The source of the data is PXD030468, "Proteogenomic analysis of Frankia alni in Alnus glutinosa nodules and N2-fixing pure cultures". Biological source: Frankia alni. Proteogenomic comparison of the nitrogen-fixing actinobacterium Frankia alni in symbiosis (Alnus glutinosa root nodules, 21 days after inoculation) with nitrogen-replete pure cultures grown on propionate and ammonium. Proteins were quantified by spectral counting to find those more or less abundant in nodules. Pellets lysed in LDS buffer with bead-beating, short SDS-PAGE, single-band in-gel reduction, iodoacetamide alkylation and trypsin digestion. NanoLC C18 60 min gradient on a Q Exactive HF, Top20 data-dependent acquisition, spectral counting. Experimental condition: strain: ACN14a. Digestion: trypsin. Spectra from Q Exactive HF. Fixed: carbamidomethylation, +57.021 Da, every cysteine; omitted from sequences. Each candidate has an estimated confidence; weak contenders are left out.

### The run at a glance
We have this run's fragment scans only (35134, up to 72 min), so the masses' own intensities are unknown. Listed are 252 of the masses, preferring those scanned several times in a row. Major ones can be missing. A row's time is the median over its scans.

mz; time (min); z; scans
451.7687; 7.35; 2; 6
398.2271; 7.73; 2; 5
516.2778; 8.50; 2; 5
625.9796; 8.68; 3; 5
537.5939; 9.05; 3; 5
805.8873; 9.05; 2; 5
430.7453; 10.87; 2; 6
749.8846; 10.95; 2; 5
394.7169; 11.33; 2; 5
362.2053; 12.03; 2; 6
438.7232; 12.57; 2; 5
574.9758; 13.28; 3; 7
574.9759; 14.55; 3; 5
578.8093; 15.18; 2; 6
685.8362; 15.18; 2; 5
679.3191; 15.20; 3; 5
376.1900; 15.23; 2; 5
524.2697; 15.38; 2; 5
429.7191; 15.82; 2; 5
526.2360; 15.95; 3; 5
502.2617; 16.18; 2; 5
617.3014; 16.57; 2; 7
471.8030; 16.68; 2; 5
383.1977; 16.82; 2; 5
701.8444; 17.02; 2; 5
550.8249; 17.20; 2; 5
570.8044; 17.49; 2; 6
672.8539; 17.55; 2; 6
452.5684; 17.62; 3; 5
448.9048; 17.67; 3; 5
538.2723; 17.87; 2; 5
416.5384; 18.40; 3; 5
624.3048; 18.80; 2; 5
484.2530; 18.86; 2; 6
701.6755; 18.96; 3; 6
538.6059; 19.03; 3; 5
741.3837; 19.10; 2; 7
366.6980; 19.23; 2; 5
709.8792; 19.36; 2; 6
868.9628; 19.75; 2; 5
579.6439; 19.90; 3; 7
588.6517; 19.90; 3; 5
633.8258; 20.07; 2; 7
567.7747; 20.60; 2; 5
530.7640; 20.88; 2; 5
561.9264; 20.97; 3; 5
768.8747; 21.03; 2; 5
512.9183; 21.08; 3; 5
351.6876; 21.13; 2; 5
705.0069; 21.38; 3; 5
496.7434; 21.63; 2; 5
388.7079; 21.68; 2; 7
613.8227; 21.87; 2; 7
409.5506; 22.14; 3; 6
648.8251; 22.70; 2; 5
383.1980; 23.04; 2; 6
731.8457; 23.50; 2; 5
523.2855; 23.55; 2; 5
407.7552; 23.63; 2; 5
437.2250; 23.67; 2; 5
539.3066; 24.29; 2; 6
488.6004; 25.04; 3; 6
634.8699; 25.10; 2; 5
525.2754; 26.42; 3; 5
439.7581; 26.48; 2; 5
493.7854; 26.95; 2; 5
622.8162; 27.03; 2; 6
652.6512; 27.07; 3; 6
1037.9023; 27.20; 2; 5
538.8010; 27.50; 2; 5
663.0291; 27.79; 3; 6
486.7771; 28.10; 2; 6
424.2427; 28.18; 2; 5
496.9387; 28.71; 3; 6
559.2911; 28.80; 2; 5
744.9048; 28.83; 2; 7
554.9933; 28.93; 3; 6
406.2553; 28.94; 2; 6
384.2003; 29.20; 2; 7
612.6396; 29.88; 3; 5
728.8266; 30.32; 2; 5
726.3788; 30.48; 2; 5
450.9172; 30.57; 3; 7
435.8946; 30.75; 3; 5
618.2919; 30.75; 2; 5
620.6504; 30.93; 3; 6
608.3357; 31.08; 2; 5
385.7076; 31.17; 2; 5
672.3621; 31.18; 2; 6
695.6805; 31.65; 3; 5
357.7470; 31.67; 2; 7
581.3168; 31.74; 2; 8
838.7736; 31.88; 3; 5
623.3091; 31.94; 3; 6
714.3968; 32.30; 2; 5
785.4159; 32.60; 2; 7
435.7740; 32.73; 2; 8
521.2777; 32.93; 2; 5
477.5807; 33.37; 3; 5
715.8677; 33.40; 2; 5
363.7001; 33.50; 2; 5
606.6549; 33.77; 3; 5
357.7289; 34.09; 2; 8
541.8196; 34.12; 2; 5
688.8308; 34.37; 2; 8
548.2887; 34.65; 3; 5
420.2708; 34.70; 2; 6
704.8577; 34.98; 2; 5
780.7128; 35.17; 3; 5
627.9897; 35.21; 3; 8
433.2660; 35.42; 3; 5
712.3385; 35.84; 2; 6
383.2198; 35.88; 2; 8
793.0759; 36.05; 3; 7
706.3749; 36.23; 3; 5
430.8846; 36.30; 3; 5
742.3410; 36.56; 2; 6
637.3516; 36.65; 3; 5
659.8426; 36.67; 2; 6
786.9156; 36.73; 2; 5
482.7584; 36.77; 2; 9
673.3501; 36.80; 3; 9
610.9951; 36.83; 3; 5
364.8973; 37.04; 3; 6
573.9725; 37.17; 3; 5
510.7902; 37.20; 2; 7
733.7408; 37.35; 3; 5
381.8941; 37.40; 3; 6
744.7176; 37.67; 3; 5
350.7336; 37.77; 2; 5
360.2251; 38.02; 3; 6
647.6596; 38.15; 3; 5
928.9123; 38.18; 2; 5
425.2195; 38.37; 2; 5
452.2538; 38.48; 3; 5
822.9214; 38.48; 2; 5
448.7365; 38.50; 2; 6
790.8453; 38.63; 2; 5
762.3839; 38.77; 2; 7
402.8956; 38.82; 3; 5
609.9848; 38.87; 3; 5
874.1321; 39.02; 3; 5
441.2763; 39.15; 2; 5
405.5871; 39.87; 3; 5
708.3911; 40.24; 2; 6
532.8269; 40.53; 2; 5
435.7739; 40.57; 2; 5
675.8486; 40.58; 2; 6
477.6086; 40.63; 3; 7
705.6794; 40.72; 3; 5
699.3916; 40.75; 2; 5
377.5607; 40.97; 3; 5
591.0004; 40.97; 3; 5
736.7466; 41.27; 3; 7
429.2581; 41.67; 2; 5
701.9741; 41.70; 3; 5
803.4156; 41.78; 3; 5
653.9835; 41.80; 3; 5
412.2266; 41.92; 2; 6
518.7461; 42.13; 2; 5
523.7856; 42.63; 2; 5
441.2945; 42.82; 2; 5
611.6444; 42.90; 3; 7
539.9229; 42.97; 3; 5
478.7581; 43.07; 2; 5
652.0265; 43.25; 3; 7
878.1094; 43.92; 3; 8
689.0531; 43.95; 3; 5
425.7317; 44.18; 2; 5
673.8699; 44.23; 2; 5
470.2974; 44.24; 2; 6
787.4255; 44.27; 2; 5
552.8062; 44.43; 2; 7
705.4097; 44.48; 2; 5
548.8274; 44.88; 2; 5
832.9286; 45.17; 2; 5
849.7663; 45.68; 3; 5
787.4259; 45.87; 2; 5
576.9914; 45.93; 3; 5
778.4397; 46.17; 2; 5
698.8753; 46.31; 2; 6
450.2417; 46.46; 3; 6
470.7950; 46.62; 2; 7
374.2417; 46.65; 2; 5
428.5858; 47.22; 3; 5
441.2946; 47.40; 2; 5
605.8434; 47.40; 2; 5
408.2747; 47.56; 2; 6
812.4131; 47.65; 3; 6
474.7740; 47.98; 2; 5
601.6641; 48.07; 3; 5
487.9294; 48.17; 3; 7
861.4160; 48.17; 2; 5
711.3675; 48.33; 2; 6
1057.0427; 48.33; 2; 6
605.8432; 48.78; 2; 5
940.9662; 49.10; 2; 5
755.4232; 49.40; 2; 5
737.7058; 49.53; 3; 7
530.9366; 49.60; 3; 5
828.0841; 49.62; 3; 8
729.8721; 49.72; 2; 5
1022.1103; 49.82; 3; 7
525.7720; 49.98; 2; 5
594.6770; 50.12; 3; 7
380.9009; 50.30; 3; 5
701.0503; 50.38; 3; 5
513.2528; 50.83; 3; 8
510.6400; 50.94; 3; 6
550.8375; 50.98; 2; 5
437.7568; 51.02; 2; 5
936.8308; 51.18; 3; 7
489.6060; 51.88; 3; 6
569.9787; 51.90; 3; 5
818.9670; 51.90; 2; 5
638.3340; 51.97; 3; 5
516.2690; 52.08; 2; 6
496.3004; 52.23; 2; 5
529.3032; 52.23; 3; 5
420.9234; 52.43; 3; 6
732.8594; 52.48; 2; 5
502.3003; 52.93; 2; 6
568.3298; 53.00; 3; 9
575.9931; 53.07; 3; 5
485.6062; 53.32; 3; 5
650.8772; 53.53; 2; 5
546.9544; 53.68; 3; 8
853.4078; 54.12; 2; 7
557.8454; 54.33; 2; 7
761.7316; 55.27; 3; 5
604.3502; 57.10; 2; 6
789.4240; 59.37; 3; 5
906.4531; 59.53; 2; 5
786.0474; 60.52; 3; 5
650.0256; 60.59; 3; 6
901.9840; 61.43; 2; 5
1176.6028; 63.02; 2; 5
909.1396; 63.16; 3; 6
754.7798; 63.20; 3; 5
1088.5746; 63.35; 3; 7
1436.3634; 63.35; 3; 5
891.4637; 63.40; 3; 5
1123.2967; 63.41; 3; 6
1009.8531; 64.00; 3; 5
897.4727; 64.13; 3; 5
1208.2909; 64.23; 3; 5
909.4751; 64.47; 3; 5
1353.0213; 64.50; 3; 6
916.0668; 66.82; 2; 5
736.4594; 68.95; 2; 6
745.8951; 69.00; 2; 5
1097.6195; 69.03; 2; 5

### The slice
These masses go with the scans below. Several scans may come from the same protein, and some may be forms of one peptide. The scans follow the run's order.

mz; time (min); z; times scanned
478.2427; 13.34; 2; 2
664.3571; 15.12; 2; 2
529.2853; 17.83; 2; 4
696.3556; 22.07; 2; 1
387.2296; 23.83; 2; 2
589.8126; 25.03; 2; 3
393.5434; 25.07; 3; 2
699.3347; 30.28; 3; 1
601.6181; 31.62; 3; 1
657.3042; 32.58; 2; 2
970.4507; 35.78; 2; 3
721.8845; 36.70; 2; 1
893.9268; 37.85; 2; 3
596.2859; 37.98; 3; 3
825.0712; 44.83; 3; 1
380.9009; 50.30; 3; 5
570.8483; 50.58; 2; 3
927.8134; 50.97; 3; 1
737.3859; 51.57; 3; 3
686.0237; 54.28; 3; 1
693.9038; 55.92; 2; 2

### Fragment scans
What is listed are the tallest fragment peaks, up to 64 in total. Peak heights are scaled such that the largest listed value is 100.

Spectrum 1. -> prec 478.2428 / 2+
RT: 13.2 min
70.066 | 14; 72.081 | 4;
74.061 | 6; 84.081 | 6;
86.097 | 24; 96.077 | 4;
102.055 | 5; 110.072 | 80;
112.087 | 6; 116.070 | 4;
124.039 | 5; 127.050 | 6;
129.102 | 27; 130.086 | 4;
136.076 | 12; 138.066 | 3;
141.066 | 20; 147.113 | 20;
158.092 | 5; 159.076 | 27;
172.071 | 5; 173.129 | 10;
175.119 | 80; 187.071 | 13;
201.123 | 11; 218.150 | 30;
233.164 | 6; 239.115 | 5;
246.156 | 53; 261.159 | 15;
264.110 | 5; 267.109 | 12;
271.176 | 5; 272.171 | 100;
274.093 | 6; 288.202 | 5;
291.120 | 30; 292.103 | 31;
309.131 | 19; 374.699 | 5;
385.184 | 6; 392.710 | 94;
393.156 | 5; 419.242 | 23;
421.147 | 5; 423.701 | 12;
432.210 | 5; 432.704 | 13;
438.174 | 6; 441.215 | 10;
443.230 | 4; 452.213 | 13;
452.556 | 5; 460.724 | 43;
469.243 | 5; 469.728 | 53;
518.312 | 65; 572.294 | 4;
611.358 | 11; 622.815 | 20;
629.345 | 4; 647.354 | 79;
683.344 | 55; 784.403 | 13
Ions assigned: 175.119 is y(1), 288.202 is y(2), 419.242 is y(3), 518.312 is y(4), 647.354 is y(5), 392.710 is y(6)++, 172.071 is b(2), 309.131 is b(3), 438.174 is b(4), 158.092 is y(1)-NH3, 271.176 is y(2)-NH3, 629.345 is y(5)-H2O, 441.215 is y(7)-NH3++, 291.120 is b(3)-H2O, 292.103 is b(3)-NH3, 421.147 is b(4)-NH3, 469.728 is precursor-NH3++, 239.115 is internal HE-CO, 267.109 is internal HE, 72.081 is imm. V, 86.097 is imm. L/I, 102.055 is imm. E, 110.072 is imm. H, 112.087 is imm. R-NH3
Match: GNHEVMIR
Confidence: 0.99
From: Aconitate hydratase A (acnA, Q0RP21)

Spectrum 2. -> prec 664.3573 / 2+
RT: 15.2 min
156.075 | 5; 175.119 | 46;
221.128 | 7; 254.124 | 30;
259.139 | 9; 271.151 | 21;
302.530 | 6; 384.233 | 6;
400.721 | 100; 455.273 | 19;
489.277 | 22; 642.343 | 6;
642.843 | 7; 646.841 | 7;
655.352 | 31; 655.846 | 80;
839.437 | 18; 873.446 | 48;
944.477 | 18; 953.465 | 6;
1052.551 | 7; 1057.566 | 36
Ions assigned: 175.119 is y(1), 489.277 is y(5), 873.446 is y(9), 944.477 is y(10), 1057.566 is y(11), 271.151 is b(2), 384.233 is b(3), 455.273 is b(4), 839.437 is b(8), 953.465 is b(10), 1052.551 is b(11), 259.139 is y(2)-NH3, 254.124 is b(2)-NH3, 655.352 is precursor-H2O++, 655.846 is precursor-NH3++
Match: NRLAPGTEGGVTR
Confidence: 0.99
From: Aconitate hydratase A (acnA, Q0RP21)

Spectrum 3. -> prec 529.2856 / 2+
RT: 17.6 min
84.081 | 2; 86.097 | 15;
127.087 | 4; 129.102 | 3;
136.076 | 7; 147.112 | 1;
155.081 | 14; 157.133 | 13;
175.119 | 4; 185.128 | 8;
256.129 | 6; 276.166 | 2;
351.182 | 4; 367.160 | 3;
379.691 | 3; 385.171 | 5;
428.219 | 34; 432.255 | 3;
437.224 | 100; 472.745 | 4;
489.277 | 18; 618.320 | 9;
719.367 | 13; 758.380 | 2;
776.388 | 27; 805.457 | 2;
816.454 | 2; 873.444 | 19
Relative to scan 2, this peptide measures about 270.14 Da lighter. Recurring here: scan 2's y(1), y(5) and y(9). Moved by the same mass: scan 2's b(4) to 185.128 (b(2) here).
Ions assigned: 175.119 is y(1), 276.166 is y(2), 432.255 is y(4), 489.277 is y(5), 618.320 is y(6), 719.367 is y(7), 776.388 is y(8), 873.444 is y(9), 437.224 is y(9)++, 472.745 is y(10)++, 185.128 is b(2), 351.182 is y(7)-H2O++, 758.380 is y(8)-H2O, 379.691 is y(8)-H2O++, 428.219 is y(9)-H2O++, 157.133 is a(2), 127.087 is internal PG-CO, 155.081 is internal PG, 256.129 is internal PGT, 385.171 is internal PGTE, 86.097 is imm. L/I
Match: LAPGTEGGVTR
Confidence: 0.99
From: Aconitate hydratase A (acnA, Q0RP21)

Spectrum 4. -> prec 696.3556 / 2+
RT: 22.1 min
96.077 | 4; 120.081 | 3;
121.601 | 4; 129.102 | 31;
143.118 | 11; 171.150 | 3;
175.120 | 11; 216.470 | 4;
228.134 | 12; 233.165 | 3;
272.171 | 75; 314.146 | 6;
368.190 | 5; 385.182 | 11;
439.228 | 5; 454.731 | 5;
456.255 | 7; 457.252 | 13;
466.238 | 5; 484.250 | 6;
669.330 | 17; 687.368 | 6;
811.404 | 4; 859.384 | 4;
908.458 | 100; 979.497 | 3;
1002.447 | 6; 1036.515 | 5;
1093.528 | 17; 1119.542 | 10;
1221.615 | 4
Ions assigned: 175.120 is y(1), 272.171 is y(2), 457.252 is y(5), 669.330 is y(7), 811.404 is y(9), 908.458 is y(10), 454.731 is y(10)++, 979.497 is y(11), 1036.515 is y(12), 1093.528 is y(13), 228.134 is b(3), 484.250 is b(7), 466.238 is b(7)-H2O, 143.118 is a(2), 456.255 is a(7)
Match: AVGAGGAPAAPDAGGPR
Confidence: 0.99
From: Thymidine phosphorylase (deoA, Q0RRG3)

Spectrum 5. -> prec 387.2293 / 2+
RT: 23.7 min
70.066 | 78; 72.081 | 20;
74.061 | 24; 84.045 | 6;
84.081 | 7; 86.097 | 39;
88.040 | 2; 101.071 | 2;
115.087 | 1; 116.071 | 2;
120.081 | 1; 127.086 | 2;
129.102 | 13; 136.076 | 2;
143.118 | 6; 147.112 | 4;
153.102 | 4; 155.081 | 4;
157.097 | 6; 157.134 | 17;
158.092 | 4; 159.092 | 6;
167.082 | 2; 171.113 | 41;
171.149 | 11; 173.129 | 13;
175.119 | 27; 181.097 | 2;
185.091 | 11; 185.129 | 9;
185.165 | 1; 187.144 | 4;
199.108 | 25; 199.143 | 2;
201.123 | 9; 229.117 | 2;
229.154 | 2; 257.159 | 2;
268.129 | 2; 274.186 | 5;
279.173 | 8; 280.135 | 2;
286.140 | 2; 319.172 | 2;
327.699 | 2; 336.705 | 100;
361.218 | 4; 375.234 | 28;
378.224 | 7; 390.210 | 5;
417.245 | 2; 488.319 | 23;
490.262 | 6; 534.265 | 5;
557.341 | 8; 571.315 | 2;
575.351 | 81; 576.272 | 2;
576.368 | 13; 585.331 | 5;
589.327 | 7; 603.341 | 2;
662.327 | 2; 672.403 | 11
Ions assigned: 175.119 is y(1), 274.186 is y(2), 375.234 is y(3), 488.319 is y(4), 575.351 is y(5), 672.403 is y(6), 336.705 is y(6)++, 199.108 is b(2), 286.140 is b(3), 158.092 is y(1)-NH3, 257.159 is y(2)-NH3, 557.341 is y(5)-H2O, 279.173 is y(5)-H2O++, 327.699 is y(6)-H2O++, 181.097 is b(2)-H2O, 268.129 is b(3)-H2O, 74.061 is a(1), 171.113 is a(2), 378.224 is precursor-H2O++, 157.097 is internal PS-CO, 167.082 is internal PS-H2O, 173.129 is internal SL-CO, 185.091 is internal PS, 201.123 is internal SL, 70.066 is imm. P, 72.081 is imm. V, 86.097 is imm. L/I
Match: TPSLTVR
Confidence: 0.99
From: Aconitate hydratase A (acnA, Q0RP21)

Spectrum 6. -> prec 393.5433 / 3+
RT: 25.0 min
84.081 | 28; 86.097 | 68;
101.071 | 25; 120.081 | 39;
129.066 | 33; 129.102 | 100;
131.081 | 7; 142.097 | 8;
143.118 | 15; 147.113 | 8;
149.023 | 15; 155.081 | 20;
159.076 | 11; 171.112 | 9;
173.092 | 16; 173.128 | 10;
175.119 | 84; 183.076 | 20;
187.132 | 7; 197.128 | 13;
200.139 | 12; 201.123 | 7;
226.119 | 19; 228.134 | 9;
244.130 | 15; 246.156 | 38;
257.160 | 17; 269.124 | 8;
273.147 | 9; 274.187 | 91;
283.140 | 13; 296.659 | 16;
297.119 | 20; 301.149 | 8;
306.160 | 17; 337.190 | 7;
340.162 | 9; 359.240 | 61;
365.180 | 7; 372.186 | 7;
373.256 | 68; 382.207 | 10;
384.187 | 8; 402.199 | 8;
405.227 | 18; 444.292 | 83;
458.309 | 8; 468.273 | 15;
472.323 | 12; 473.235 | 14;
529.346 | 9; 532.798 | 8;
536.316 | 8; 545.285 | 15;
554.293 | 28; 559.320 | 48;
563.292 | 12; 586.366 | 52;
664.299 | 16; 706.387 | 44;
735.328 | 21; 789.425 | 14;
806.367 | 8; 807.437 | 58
Ions assigned: 175.119 is y(1), 274.187 is y(2), 373.256 is y(3), 187.132 is y(3)++, 444.292 is y(4), 559.320 is y(5), 706.387 is y(6), 807.437 is y(7), 468.273 is y(8)++, 554.293 is y(10)++, 129.066 is b(2), 372.186 is b(4), 473.235 is b(5), 735.328 is b(7), 806.367 is b(8), 257.160 is y(2)-NH3, 789.425 is y(7)-H2O, 545.285 is y(10)-H2O++, 101.071 is a(2), 143.118 is internal AV-CO, 171.112 is internal AV, 244.130 is internal DK, 301.149 is internal GDK, 402.199 is internal GDKT, 84.081 is imm. K-NH3, 120.081 is imm. F
Match: AGDKTFDAVVR
Confidence: 0.99
From: Aconitate hydratase A (acnA, Q0RP21)

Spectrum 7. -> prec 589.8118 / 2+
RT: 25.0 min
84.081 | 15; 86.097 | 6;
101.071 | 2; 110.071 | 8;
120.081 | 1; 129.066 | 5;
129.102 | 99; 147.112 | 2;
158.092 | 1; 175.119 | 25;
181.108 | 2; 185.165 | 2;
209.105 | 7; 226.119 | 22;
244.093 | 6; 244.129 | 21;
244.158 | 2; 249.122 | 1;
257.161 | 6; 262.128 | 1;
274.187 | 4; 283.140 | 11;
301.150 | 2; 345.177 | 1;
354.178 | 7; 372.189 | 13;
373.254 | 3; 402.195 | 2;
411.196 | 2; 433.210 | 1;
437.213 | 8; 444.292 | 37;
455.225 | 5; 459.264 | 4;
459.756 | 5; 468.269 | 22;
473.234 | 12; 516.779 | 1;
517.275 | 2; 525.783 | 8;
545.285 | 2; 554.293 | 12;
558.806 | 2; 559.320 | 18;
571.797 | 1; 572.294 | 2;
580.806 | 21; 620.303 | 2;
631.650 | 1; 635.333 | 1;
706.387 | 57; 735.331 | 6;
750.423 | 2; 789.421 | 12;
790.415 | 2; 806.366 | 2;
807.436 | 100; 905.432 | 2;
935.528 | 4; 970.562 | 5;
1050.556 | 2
The same neutral mass as scan 6, at another charge and at about the same time. Recurring here: scan 6's y(2), y(3), y(4), y(5), y(6), y(7), y(8)++ and y(10)++.
Ions assigned: 175.119 is y(1), 274.187 is y(2), 373.254 is y(3), 444.292 is y(4), 559.320 is y(5), 706.387 is y(6), 807.436 is y(7), 935.528 is y(8), 468.269 is y(8)++, 1050.556 is y(9), 525.783 is y(9)++, 554.293 is y(10)++, 129.066 is b(2), 244.093 is b(3), 372.189 is b(4), 473.234 is b(5), 620.303 is b(6), 735.331 is b(7), 806.366 is b(8), 905.432 is b(9), 158.092 is y(1)-NH3, 257.161 is y(2)-NH3, 789.421 is y(7)-H2O, 790.415 is y(7)-NH3, 459.264 is y(8)-H2O++, 459.756 is y(8)-NH3++, 516.779 is y(9)-H2O++, 545.285 is y(10)-H2O++, 354.178 is b(4)-H2O, 455.225 is b(5)-H2O, 101.071 is a(2), 580.806 is precursor-H2O++, 244.129 is internal DK, 249.122 is internal TF, 301.150 is internal GDK, 345.177 is internal DKT, 402.195 is internal GDKT, 433.210 is internal FDAV, 84.081 is imm. K-NH3, 120.081 is imm. F
Match: AGDKTFDAVVR
Confidence: 0.99
From: Aconitate hydratase A (acnA, Q0RP21)

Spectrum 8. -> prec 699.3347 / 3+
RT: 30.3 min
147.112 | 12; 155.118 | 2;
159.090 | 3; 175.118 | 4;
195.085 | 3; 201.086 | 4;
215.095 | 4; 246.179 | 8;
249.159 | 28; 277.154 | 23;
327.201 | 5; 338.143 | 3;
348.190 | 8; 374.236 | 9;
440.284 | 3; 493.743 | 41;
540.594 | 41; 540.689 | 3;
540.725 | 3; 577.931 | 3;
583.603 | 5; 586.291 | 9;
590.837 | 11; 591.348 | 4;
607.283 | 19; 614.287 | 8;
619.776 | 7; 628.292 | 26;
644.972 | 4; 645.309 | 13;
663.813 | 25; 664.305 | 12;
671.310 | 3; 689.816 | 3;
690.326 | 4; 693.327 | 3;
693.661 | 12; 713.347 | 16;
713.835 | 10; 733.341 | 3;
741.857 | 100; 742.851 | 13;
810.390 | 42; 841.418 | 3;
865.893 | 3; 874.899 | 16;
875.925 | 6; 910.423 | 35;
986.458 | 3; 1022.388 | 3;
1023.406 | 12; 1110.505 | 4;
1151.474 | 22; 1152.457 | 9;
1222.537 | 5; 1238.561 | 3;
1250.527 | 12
Ions assigned: 175.118 is y(1), 493.743 is y(8)++, 628.292 is y(11)++, 663.813 is y(12)++, 713.347 is y(13)++, 741.857 is y(14)++, 810.390 is y(15)++, 874.899 is y(16)++, 583.603 is y(16)+++, 910.423 is y(17)++, 607.283 is y(17)+++, 277.154 is b(2), 348.190 is b(3), 614.287 is b(5), 671.310 is b(6), 841.418 is b(8), 1110.505 is b(11), 1238.561 is y(11)-NH3, 619.776 is y(11)-NH3++, 733.341 is y(14)-NH3++, 865.893 is y(16)-H2O++, 249.159 is a(2), 693.327 is precursor-H2O+++, 693.661 is precursor-NH3+++, 195.085 is internal HG, 201.086 is internal AE, 338.143 is internal AEH
Match: YLAEHGVAPGDFNSYGSRR
Confidence: 0.99
From: Aconitate hydratase A (acnA, Q0RP21)

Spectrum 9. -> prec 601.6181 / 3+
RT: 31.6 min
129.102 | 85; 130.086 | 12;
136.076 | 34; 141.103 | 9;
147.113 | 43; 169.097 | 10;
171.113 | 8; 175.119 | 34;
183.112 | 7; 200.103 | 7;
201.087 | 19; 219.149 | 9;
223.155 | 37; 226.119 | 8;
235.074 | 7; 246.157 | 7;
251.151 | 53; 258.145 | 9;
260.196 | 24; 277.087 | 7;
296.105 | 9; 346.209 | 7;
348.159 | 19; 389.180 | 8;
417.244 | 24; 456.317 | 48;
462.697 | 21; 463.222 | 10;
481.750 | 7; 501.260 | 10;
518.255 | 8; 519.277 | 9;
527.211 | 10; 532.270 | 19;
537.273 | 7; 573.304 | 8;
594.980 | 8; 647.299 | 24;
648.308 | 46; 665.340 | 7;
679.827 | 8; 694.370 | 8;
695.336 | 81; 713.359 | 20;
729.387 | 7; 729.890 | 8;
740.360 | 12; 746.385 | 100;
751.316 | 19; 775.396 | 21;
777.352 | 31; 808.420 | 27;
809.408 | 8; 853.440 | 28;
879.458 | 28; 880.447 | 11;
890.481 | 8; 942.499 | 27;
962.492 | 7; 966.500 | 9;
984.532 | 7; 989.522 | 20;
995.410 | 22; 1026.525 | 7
Ions assigned: 147.113 is y(1), 346.209 is y(3), 417.244 is y(4), 532.270 is y(5), 695.336 is y(6), 808.420 is y(7), 879.458 is y(8), 251.151 is b(2), 648.308 is b(6), 777.352 is b(7), 389.180 is b(7)++, 462.697 is b(8)++, 129.102 is y(1)-H2O, 130.086 is y(1)-NH3, 258.145 is y(2)-NH3, 962.492 is y(9)-CH4SO, 223.155 is a(2), 200.103 is internal AQ, 277.087 is internal EM(ox), 463.222 is internal AIYD, 527.211 is internal PDGQE, 136.076 is imm. Y
Match: HLPDGQEM(ox)AIYDAAQK
Confidence: 0.99
From: Aconitate hydratase A (acnA, Q0RP21)

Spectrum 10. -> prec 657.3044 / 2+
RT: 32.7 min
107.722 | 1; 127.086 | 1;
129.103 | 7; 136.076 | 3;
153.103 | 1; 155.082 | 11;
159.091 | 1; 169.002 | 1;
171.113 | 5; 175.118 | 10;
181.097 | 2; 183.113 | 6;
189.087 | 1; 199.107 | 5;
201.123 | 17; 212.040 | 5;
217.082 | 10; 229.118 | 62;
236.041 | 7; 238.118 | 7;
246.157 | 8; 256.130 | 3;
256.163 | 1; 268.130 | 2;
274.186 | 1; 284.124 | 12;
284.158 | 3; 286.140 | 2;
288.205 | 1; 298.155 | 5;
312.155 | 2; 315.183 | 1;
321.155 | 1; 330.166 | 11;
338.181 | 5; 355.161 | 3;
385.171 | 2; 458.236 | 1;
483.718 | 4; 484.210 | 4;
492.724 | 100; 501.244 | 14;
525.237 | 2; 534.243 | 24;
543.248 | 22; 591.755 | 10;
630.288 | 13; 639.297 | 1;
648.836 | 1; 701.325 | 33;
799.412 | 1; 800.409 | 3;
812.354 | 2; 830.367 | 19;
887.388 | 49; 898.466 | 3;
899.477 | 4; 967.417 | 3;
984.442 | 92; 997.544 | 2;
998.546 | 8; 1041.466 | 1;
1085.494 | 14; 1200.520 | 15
Ions assigned: 175.118 is y(1), 338.181 is y(2), 501.244 is y(3), 630.288 is y(4), 701.325 is y(5), 830.367 is y(6), 887.388 is y(7), 984.442 is y(8), 492.724 is y(8)++, 1085.494 is y(9), 543.248 is y(9)++, 1200.520 is y(10), 229.118 is b(2), 330.166 is b(3), 321.155 is y(2)-NH3, 812.354 is y(6)-H2O, 967.417 is y(8)-NH3, 483.718 is y(8)-H2O++, 534.243 is y(9)-H2O++, 591.755 is y(10)-H2O++, 312.155 is b(3)-H2O, 201.123 is a(2), 127.086 is internal PG-CO, 155.082 is internal PG, 171.113 is internal TP-CO, 181.097 is internal TP-H2O, 189.087 is internal DT-CO, 199.107 is internal TP, 217.082 is internal DT, 238.118 is internal TPG-H2O, 256.130 is internal TPG, 284.124 is internal PGE, 355.161 is internal PGEA, 385.171 is internal TPGE, 136.076 is imm. Y
Match: IDTPGEAEYYR
Confidence: 0.99
From: Aconitate hydratase A (acnA, Q0RP21)

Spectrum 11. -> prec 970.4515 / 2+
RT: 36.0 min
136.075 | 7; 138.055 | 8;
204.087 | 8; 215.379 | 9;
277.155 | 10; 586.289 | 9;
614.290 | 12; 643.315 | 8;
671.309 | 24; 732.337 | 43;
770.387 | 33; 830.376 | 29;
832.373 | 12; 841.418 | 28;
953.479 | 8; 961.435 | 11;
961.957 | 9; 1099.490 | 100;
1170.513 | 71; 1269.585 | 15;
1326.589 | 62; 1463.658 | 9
Against scan 8, this peptide measures about 156.09 Da lighter. The peaks in common include scan 8's b(2), b(5), b(6) and b(8). Shifted by that mass, divided by the ion's charge: that scan's y(15)++ to 732.337 (y(14)++ here), y(17)++ to 832.373 (y(16)++ here).
Ions assigned: 830.376 is y(7), 1099.490 is y(10), 1170.513 is y(11), 1269.585 is y(12), 1326.589 is y(13), 1463.658 is y(14), 732.337 is y(14)++, 832.373 is y(16)++, 277.155 is b(2), 614.290 is b(5), 671.309 is b(6), 770.387 is b(7), 841.418 is b(8), 643.315 is a(6), 961.435 is precursor-H2O++, 136.075 is imm. Y
Match: YLAEHGVAPGDFNSYGSR
Confidence: 0.90
From: Aconitate hydratase A (acnA, Q0RP21)

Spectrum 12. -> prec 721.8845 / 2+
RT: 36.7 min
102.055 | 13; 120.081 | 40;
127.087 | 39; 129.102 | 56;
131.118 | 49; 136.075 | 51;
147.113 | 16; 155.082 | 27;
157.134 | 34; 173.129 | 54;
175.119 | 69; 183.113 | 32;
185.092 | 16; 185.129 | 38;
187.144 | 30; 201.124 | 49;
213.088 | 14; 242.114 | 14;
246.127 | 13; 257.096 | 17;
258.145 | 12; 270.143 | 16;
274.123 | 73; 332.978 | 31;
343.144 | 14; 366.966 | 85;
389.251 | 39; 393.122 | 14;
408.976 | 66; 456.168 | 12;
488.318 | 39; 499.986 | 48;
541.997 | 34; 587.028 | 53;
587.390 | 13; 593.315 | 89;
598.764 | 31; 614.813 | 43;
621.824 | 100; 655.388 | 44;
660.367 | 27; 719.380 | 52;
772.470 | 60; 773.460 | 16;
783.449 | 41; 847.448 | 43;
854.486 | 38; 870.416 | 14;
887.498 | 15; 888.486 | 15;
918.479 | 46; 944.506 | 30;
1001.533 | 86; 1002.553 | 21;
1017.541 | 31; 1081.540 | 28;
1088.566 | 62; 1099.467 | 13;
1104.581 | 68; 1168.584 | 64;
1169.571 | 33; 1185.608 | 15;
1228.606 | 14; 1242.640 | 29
Ions assigned: 175.119 is y(1), 389.251 is y(3), 488.318 is y(4), 587.390 is y(5), 772.470 is y(7), 887.498 is y(8), 944.506 is y(9), 1001.533 is y(10), 1088.566 is y(11), 1185.608 is y(12), 593.315 is y(12)++, 1242.640 is y(13), 621.824 is y(13)++, 201.124 is b(2), 258.145 is b(3), 1168.584 is y(12)-NH3, 183.113 is b(2)-H2O, 173.129 is a(2), 242.114 is internal GPS
Match: SLGPSGGDGQVVTIR
Confidence: 0.99
From: HTH cro/C1-type domain-containing protein (FRAAL5735, Q0RDU9)

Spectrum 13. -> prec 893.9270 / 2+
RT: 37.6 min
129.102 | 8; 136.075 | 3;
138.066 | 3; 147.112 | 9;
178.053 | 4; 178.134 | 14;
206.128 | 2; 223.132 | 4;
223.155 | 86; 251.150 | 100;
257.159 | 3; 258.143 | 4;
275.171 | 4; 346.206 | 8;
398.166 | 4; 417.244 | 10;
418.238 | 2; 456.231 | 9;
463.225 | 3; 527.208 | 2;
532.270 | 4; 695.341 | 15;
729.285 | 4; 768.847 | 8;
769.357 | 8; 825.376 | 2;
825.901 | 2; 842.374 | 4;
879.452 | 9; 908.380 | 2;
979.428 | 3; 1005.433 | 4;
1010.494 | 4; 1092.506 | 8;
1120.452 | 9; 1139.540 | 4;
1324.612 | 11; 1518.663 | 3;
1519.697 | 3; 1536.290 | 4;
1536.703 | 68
Relative to scan 9, this peptide measures about 15.99 Da lighter. Shared peaks include scan 9's b(2), y(1), y(3), y(4), y(5), y(6) and y(8).
Ions assigned: 147.112 is y(1), 275.171 is y(2), 346.206 is y(3), 417.244 is y(4), 532.270 is y(5), 695.341 is y(6), 879.452 is y(8), 1010.494 is y(9), 1139.540 is y(10), 1324.612 is y(12), 1536.703 is y(14), 768.847 is y(14)++, 251.150 is b(2), 463.225 is b(4), 908.380 is b(8), 979.428 is b(9), 1092.506 is b(10), 129.102 is y(1)-H2O, 257.159 is y(2)-H2O, 258.143 is y(2)-NH3, 1518.663 is y(14)-H2O, 223.155 is a(2), 398.166 is internal PDGQ, 527.208 is internal PDGQE, 136.075 is imm. Y
Match: HLPDGQEMAIYDAAQK
Confidence: 0.99
From: Aconitate hydratase A (acnA, Q0RP21)

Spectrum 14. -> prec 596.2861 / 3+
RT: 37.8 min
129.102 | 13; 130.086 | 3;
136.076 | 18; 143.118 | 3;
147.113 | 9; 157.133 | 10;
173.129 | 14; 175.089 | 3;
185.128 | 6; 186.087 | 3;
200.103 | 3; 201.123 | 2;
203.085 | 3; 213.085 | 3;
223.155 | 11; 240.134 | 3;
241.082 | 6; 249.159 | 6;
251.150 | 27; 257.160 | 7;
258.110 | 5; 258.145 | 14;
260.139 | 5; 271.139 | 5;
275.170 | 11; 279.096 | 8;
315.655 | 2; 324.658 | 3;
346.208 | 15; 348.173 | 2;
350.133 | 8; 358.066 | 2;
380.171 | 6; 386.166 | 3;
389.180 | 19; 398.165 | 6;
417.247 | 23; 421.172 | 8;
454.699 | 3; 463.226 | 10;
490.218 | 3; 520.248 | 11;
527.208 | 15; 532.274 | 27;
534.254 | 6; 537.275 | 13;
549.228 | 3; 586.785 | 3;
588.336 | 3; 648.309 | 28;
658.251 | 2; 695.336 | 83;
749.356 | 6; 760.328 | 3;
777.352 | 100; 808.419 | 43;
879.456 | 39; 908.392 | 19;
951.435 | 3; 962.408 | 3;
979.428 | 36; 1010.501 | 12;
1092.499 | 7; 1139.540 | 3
The same neutral mass as scan 13, in a different charge state and at about the same time. The peaks in common include scan 13's y(2), y(3), y(4), y(5), y(6), y(8), y(9) and y(10).
Ions assigned: 147.113 is y(1), 275.170 is y(2), 346.208 is y(3), 417.247 is y(4), 532.274 is y(5), 695.336 is y(6), 348.173 is y(6)++, 808.419 is y(7), 879.456 is y(8), 1010.501 is y(9), 1139.540 is y(10), 251.150 is b(2), 463.226 is b(4), 520.248 is b(5), 648.309 is b(6), 324.658 is b(6)++, 777.352 is b(7), 389.180 is b(7)++, 908.392 is b(8), 454.699 is b(8)++, 979.428 is b(9), 490.218 is b(9)++, 129.102 is y(1)-H2O, 130.086 is y(1)-NH3, 257.160 is y(2)-H2O, 258.145 is y(2)-NH3, 315.655 is b(6)-H2O++, 760.328 is b(7)-NH3, 380.171 is b(7)-H2O++, 962.408 is b(9)-NH3, 223.155 is a(2), 749.356 is a(7), 951.435 is a(9), 157.133 is internal AI-CO, 175.089 is internal MA-CO, 185.128 is internal AI, 186.087 is internal GQ, 200.103 is internal AQ, 203.085 is internal MA, 213.085 is internal PD, 258.110 is internal QE, 271.139 is internal AAQ, 279.096 is internal YD, 350.133 is internal YDA, 386.166 is internal DAAQ, 398.165 is internal PDGQ, 421.172 is internal YDAA, 527.208 is internal PDGQE, 658.251 is internal PDGQEM, 136.076 is imm. Y
Match: HLPDGQEMAIYDAAQK
Confidence: 0.99
From: Aconitate hydratase A (acnA, Q0RP21)

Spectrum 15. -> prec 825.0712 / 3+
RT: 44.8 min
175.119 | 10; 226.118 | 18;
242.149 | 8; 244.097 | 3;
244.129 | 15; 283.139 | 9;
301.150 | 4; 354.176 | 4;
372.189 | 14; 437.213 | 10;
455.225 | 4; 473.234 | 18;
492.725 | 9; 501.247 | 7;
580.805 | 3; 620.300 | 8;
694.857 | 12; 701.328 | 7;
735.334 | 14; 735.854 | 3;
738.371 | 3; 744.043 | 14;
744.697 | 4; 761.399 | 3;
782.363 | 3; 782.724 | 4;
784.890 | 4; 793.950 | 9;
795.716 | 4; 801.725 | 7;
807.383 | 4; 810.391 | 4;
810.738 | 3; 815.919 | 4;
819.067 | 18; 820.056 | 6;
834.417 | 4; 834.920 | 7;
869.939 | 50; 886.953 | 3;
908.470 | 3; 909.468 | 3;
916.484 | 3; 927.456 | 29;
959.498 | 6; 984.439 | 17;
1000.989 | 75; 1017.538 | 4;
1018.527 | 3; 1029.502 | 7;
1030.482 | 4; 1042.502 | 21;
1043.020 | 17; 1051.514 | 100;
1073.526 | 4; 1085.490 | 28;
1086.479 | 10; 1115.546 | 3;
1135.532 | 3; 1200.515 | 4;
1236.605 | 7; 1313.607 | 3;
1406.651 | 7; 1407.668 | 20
Relative to scan 10, this peptide measures about 1159.60 Da heavier. Recurring here: scan 10's y(1), y(3), y(5), y(8), y(8)++, y(9) and y(10).
Ions assigned: 175.119 is y(1), 501.247 is y(3), 701.328 is y(5), 984.439 is y(8), 492.725 is y(8)++, 1085.490 is y(9), 1200.515 is y(10), 1313.607 is y(11), 784.890 is y(13)++, 834.417 is y(14)++, 869.939 is y(15)++, 927.456 is y(16)++, 1000.989 is y(17)++, 1051.514 is y(18)++, 1115.546 is y(19)++, 744.043 is y(19)+++, 244.097 is b(3), 372.189 is b(4), 473.234 is b(5), 620.300 is b(6), 735.334 is b(7), 580.805 is b(11)++, 694.857 is b(13)++, 886.953 is b(17)++, 1042.502 is y(18)-H2O++, 354.176 is b(4)-H2O, 455.225 is b(5)-H2O, 819.067 is precursor-H2O+++, 244.129 is internal DK, 301.150 is internal GDK, 834.920 is y(14)++ 13C
Match: AGDKTFDAVVRIDTPGEAEYYR
Confidence: 0.99
From: Aconitate hydratase A (acnA, Q0RP21)

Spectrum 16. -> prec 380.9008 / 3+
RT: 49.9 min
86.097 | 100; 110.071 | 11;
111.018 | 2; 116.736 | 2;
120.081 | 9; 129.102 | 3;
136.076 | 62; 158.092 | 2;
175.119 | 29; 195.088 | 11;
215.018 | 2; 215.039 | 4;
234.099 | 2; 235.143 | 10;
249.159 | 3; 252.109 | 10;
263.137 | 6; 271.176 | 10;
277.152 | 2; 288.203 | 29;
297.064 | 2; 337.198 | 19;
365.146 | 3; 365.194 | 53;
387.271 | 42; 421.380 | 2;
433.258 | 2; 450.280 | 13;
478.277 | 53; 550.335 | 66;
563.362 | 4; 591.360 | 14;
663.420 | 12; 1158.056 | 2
Ions assigned: 175.119 is y(1), 288.203 is y(2), 387.271 is y(3), 550.335 is y(4), 663.420 is y(5), 195.088 is b(2), 252.109 is b(3), 365.194 is b(4), 478.277 is b(5), 591.360 is b(6), 158.092 is y(1)-NH3, 271.176 is y(2)-NH3, 234.099 is b(3)-H2O, 337.198 is a(4), 450.280 is a(5), 235.143 is internal YV-CO, 249.159 is internal LY-CO, 263.137 is internal YV, 277.152 is internal LY, 86.097 is imm. L/I, 110.071 is imm. H, 136.076 is imm. Y
Match: HGGILLYVLR
Confidence: 0.99
From: Aconitate hydratase A (acnA, Q0RP21)

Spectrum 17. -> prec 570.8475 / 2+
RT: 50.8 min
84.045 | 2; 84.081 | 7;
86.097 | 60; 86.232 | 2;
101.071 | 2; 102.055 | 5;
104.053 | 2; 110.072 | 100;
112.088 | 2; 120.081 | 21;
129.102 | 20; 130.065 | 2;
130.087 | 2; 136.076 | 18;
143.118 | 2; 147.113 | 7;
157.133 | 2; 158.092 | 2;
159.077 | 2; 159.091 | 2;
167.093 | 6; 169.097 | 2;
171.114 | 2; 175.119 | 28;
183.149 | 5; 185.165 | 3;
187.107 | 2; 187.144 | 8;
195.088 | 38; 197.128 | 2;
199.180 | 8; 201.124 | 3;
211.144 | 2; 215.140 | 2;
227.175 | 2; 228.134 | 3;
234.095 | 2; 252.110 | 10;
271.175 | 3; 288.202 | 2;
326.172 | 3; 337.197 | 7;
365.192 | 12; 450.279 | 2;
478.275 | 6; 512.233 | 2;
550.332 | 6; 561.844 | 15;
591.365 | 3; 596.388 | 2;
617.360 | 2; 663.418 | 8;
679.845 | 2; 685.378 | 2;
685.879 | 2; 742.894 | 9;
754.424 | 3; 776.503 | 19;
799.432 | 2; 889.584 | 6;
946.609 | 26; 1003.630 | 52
The same neutral mass as scan 16, at another charge. The peaks in common include scan 16's b(3), b(4), b(5), b(6), y(1), y(2), y(4) and y(5).
Ions assigned: 175.119 is y(1), 288.202 is y(2), 550.332 is y(4), 663.418 is y(5), 776.503 is y(6), 889.584 is y(7), 946.609 is y(8), 1003.630 is y(9), 195.088 is b(2), 252.110 is b(3), 365.192 is b(4), 478.275 is b(5), 591.365 is b(6), 754.424 is b(7), 158.092 is y(1)-NH3, 271.175 is y(2)-NH3, 234.095 is b(3)-H2O, 167.093 is a(2), 337.197 is a(4), 450.279 is a(5), 561.844 is precursor-H2O++, 143.118 is internal GI-CO, 171.114 is internal GI, 199.180 is internal IL-CO, 227.175 is internal IL, 228.134 is internal GGI, 86.097 is imm. L/I, 110.072 is imm. H, 112.088 is imm. R-NH3, 136.076 is imm. Y
Match: HGGILLYVLR
Confidence: 0.99
From: Aconitate hydratase A (acnA, Q0RP21)

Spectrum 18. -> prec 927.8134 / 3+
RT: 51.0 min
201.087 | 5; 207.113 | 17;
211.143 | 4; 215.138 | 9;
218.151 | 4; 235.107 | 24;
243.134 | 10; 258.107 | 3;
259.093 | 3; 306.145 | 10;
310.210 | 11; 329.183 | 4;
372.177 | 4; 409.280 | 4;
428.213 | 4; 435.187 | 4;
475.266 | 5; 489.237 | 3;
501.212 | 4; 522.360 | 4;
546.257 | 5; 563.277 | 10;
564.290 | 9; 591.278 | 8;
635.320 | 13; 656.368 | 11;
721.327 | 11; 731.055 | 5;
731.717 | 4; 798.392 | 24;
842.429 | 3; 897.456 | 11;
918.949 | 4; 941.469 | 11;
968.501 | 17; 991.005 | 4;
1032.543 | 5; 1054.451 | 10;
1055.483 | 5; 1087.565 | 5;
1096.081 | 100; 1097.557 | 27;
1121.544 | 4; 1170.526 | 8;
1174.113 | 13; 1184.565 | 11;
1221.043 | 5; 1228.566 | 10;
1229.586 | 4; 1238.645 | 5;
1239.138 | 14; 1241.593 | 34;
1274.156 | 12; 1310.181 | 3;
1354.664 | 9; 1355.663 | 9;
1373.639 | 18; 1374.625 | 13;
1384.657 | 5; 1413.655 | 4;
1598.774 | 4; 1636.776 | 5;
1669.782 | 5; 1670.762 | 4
Ions assigned: 218.151 is y(2), 475.266 is y(4), 489.237 is y(9)++, 1121.544 is y(11), 1413.655 is y(13), 1598.774 is y(15), 1669.782 is y(16), 941.469 is y(18)++, 991.005 is y(19)++, 1096.081 is y(21)++, 1174.113 is y(23)++, 1238.645 is y(24)++, 1274.156 is y(25)++, 235.107 is b(2), 306.145 is b(3), 435.187 is b(4), 591.278 is b(6), 1087.565 is b(22)-H2O++, 207.113 is a(2), 258.107 is internal AEG, 310.210 is internal VPL, 409.280 is internal VPLV, 1239.138 is y(24)++ 13C
Match: YAAEGVPLVVLAGKEYGSGSSRDWAAK
Confidence: 0.99
From: Aconitate hydratase A (acnA, Q0RP21)
Apparently also in the isolation window: IEEELGSEAVYAGANFR (2+), giving 243.134 is b(2), 372.177 is b(3), 564.290 is y(5), 798.392 is y(7), 897.456 is y(8), 968.501 is y(9), 1184.565 is y(11), 1241.593 is y(12)

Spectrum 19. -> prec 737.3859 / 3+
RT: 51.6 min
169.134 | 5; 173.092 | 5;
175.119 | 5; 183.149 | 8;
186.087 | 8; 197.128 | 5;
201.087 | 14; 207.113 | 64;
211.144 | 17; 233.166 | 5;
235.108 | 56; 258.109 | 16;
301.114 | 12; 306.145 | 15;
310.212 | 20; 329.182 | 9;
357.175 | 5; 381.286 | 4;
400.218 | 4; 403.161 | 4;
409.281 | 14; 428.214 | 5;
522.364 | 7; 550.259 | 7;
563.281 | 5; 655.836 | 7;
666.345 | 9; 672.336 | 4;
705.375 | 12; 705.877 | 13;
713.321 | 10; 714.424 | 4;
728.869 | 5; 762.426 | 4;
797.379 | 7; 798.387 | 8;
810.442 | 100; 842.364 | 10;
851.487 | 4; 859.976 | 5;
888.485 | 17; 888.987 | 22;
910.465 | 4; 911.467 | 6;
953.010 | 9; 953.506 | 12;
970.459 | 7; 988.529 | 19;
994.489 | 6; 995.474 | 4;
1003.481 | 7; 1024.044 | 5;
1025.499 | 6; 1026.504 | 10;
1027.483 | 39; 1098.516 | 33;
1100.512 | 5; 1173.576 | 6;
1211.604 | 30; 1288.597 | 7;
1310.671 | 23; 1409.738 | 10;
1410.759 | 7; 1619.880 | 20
Against scan 18, this peptide measures about 571.28 Da lighter. The peaks in common include that scan's b(2) and b(3). Moved by the same mass, divided by the ion's charge: scan 18's y(11) to 550.259 (y(6) here), y(13) to 842.364 (y(8) here), y(15) to 1027.483 (y(10) here), y(16) to 1098.516 (y(11) here), y(18)++ to 655.836 (y(13)++ here).
Ions assigned: 175.119 is y(1), 550.259 is y(6), 713.321 is y(7), 842.364 is y(8), 970.459 is y(9), 1027.483 is y(10), 1098.516 is y(11), 1211.604 is y(12), 1310.671 is y(13), 655.836 is y(13)++, 1409.738 is y(14), 705.375 is y(14)++, 1619.880 is y(16), 810.442 is y(16)++, 859.976 is y(17)++, 888.485 is y(18)++, 953.010 is y(19)++, 988.529 is y(20)++, 1024.044 is y(21)++, 235.108 is b(2), 306.145 is b(3), 207.113 is a(2), 169.134 is internal VP-CO, 173.092 is internal AE-CO, 183.149 is internal PL-CO, 197.128 is internal VP, 201.087 is internal AE, 211.144 is internal PL, 258.109 is internal AEG, 310.212 is internal VPL, 357.175 is internal AEGV, 409.281 is internal VPLV, 522.364 is internal PLVVL, 705.877 is y(14)++ 13C, 888.987 is y(18)++ 13C, 953.506 is y(19)++ 13C
Match: YAAEGVPLVVLAGKEYGSGSSR
Confidence: 0.99
From: Aconitate hydratase A (acnA, Q0RP21)

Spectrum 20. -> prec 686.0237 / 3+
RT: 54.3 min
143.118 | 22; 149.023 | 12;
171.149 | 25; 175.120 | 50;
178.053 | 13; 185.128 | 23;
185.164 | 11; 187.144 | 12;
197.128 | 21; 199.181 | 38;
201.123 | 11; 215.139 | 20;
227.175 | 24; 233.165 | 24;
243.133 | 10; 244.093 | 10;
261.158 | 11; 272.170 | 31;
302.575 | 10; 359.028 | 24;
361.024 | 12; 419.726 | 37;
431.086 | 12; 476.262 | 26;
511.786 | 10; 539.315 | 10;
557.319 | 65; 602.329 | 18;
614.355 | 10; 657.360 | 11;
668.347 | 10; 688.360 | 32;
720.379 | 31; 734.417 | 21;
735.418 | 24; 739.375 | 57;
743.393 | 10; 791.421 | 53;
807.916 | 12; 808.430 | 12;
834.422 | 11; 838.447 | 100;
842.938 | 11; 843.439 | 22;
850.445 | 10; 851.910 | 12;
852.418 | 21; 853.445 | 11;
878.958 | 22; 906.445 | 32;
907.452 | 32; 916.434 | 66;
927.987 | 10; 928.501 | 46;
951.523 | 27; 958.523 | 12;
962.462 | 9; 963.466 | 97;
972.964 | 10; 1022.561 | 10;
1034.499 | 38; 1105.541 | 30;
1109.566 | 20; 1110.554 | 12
Ions assigned: 175.120 is y(1), 557.319 is y(4), 720.379 is y(5), 791.421 is y(6), 906.445 is y(7), 963.466 is y(8), 1034.499 is y(9), 1105.541 is y(10), 807.916 is y(15)++, 739.375 is b(7), 838.447 is b(8), 419.726 is b(8)++, 951.523 is b(9), 476.262 is b(9)++, 1022.561 is b(10), 511.786 is b(10)++, 143.118 is a(2), 185.128 is internal LA, 197.128 is internal PV, 244.093 is internal AGD, 907.452 is y(7) 13C
Match: AVRDPAEVLAAGDAYPVWR
Confidence: 0.99
From: Thymidine phosphorylase (deoA, Q0RRG3)

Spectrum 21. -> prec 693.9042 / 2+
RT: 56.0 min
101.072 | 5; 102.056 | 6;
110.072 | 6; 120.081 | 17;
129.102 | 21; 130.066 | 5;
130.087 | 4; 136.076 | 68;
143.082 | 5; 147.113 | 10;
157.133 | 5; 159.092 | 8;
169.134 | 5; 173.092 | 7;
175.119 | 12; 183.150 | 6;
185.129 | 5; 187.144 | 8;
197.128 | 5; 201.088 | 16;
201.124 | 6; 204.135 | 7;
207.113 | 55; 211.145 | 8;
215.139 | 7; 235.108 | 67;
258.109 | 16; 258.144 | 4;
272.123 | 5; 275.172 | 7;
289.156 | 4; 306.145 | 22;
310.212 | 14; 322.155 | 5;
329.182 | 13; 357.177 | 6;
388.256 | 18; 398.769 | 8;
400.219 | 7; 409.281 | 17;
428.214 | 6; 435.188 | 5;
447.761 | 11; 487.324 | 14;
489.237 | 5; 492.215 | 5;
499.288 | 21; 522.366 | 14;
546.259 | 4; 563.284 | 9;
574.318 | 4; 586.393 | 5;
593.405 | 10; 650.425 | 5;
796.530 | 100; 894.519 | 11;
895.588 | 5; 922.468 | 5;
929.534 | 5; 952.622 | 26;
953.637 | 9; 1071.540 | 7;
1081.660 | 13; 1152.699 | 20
Compared with scan 19, the neutral mass is about 823.34 Da lighter. Shared peaks include scan 19's b(2) and b(3). Shifted by that mass: scan 19's y(9) to 147.113 (y(1) here), y(10) to 204.135 (y(2) here), y(11) to 275.172 (y(3) here), y(12) to 388.256 (y(4) here), y(13) to 487.324 (y(5) here).
Ions assigned: 147.113 is y(1), 204.135 is y(2), 275.172 is y(3), 388.256 is y(4), 487.324 is y(5), 586.393 is y(6), 796.530 is y(8), 398.769 is y(8)++, 952.622 is y(10), 1081.660 is y(11), 1152.699 is y(12), 235.108 is b(2), 306.145 is b(3), 435.188 is b(4), 129.102 is y(1)-H2O, 130.087 is y(1)-NH3, 258.144 is y(3)-NH3, 207.113 is a(2), 143.082 is internal AA, 157.133 is internal LA-CO, 169.134 is internal VP-CO, 173.092 is internal AE-CO, 183.150 is internal PL-CO, 185.129 is internal LA, 197.128 is internal VP, 201.088 is internal AE, 211.145 is internal PL, 258.109 is internal AEG, 272.123 is internal AAE, 310.212 is internal VPL, 357.177 is internal AEGV, 409.281 is internal VPLV, 522.366 is internal PLVVL, 593.405 is internal PLVVLA, 102.056 is imm. E, 136.076 is imm. Y
Match: YAAEGVPLVVLAGK
Confidence: 0.99
From: Aconitate hydratase A (acnA, Q0RP21)

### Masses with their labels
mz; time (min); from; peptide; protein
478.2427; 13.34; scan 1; GNHEVMIR; acnA
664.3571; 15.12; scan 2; NRLAPGTEGGVTR; acnA
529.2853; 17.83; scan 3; LAPGTEGGVTR; acnA
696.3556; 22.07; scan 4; AVGAGGAPAAPDAGGPR; deoA
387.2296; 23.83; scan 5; TPSLTVR; acnA
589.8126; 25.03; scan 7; AGDKTFDAVVR; acnA
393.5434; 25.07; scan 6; AGDKTFDAVVR; acnA
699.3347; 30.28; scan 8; YLAEHGVAPGDFNSYGSRR; acnA
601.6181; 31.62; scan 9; HLPDGQEM(ox)AIYDAAQK; acnA
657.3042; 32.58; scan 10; IDTPGEAEYYR; acnA
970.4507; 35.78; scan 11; YLAEHGVAPGDFNSYGSR; acnA
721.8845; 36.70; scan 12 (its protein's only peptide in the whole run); SLGPSGGDGQVVTIR; HTH cro/C1-type domain-containing protein (Q0RDU9) (rests on one peptide)
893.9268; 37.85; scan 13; HLPDGQEMAIYDAAQK; acnA
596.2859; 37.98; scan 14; HLPDGQEMAIYDAAQK; acnA
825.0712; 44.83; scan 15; AGDKTFDAVVRIDTPGEAEYYR; acnA
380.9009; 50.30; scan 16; HGGILLYVLR; acnA
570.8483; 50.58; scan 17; HGGILLYVLR; acnA
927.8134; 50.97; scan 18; YAAEGVPLVVLAGKEYGSGSSRDWAAK; acnA
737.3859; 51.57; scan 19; YAAEGVPLVVLAGKEYGSGSSR; acnA
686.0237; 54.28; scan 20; AVRDPAEVLAAGDAYPVWR; deoA
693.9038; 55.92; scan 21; YAAEGVPLVVLAGK; acnA

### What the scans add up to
- Scans 1, 2, 3, 5, 6, 7, 8, 9, 10, 11, 13, 14, 15, 16, 17, 18, 19 and 21: 14 peptides of Aconitate hydratase A (acnA, Q0RP21). These scans cover residues 733-759, 769-824 and 886-924 of its 927 residues.
- Scans 4 and 20: 2 peptides of Thymidine phosphorylase (deoA, Q0RRG3). These scans cover residues 292-327 of its 447 residues.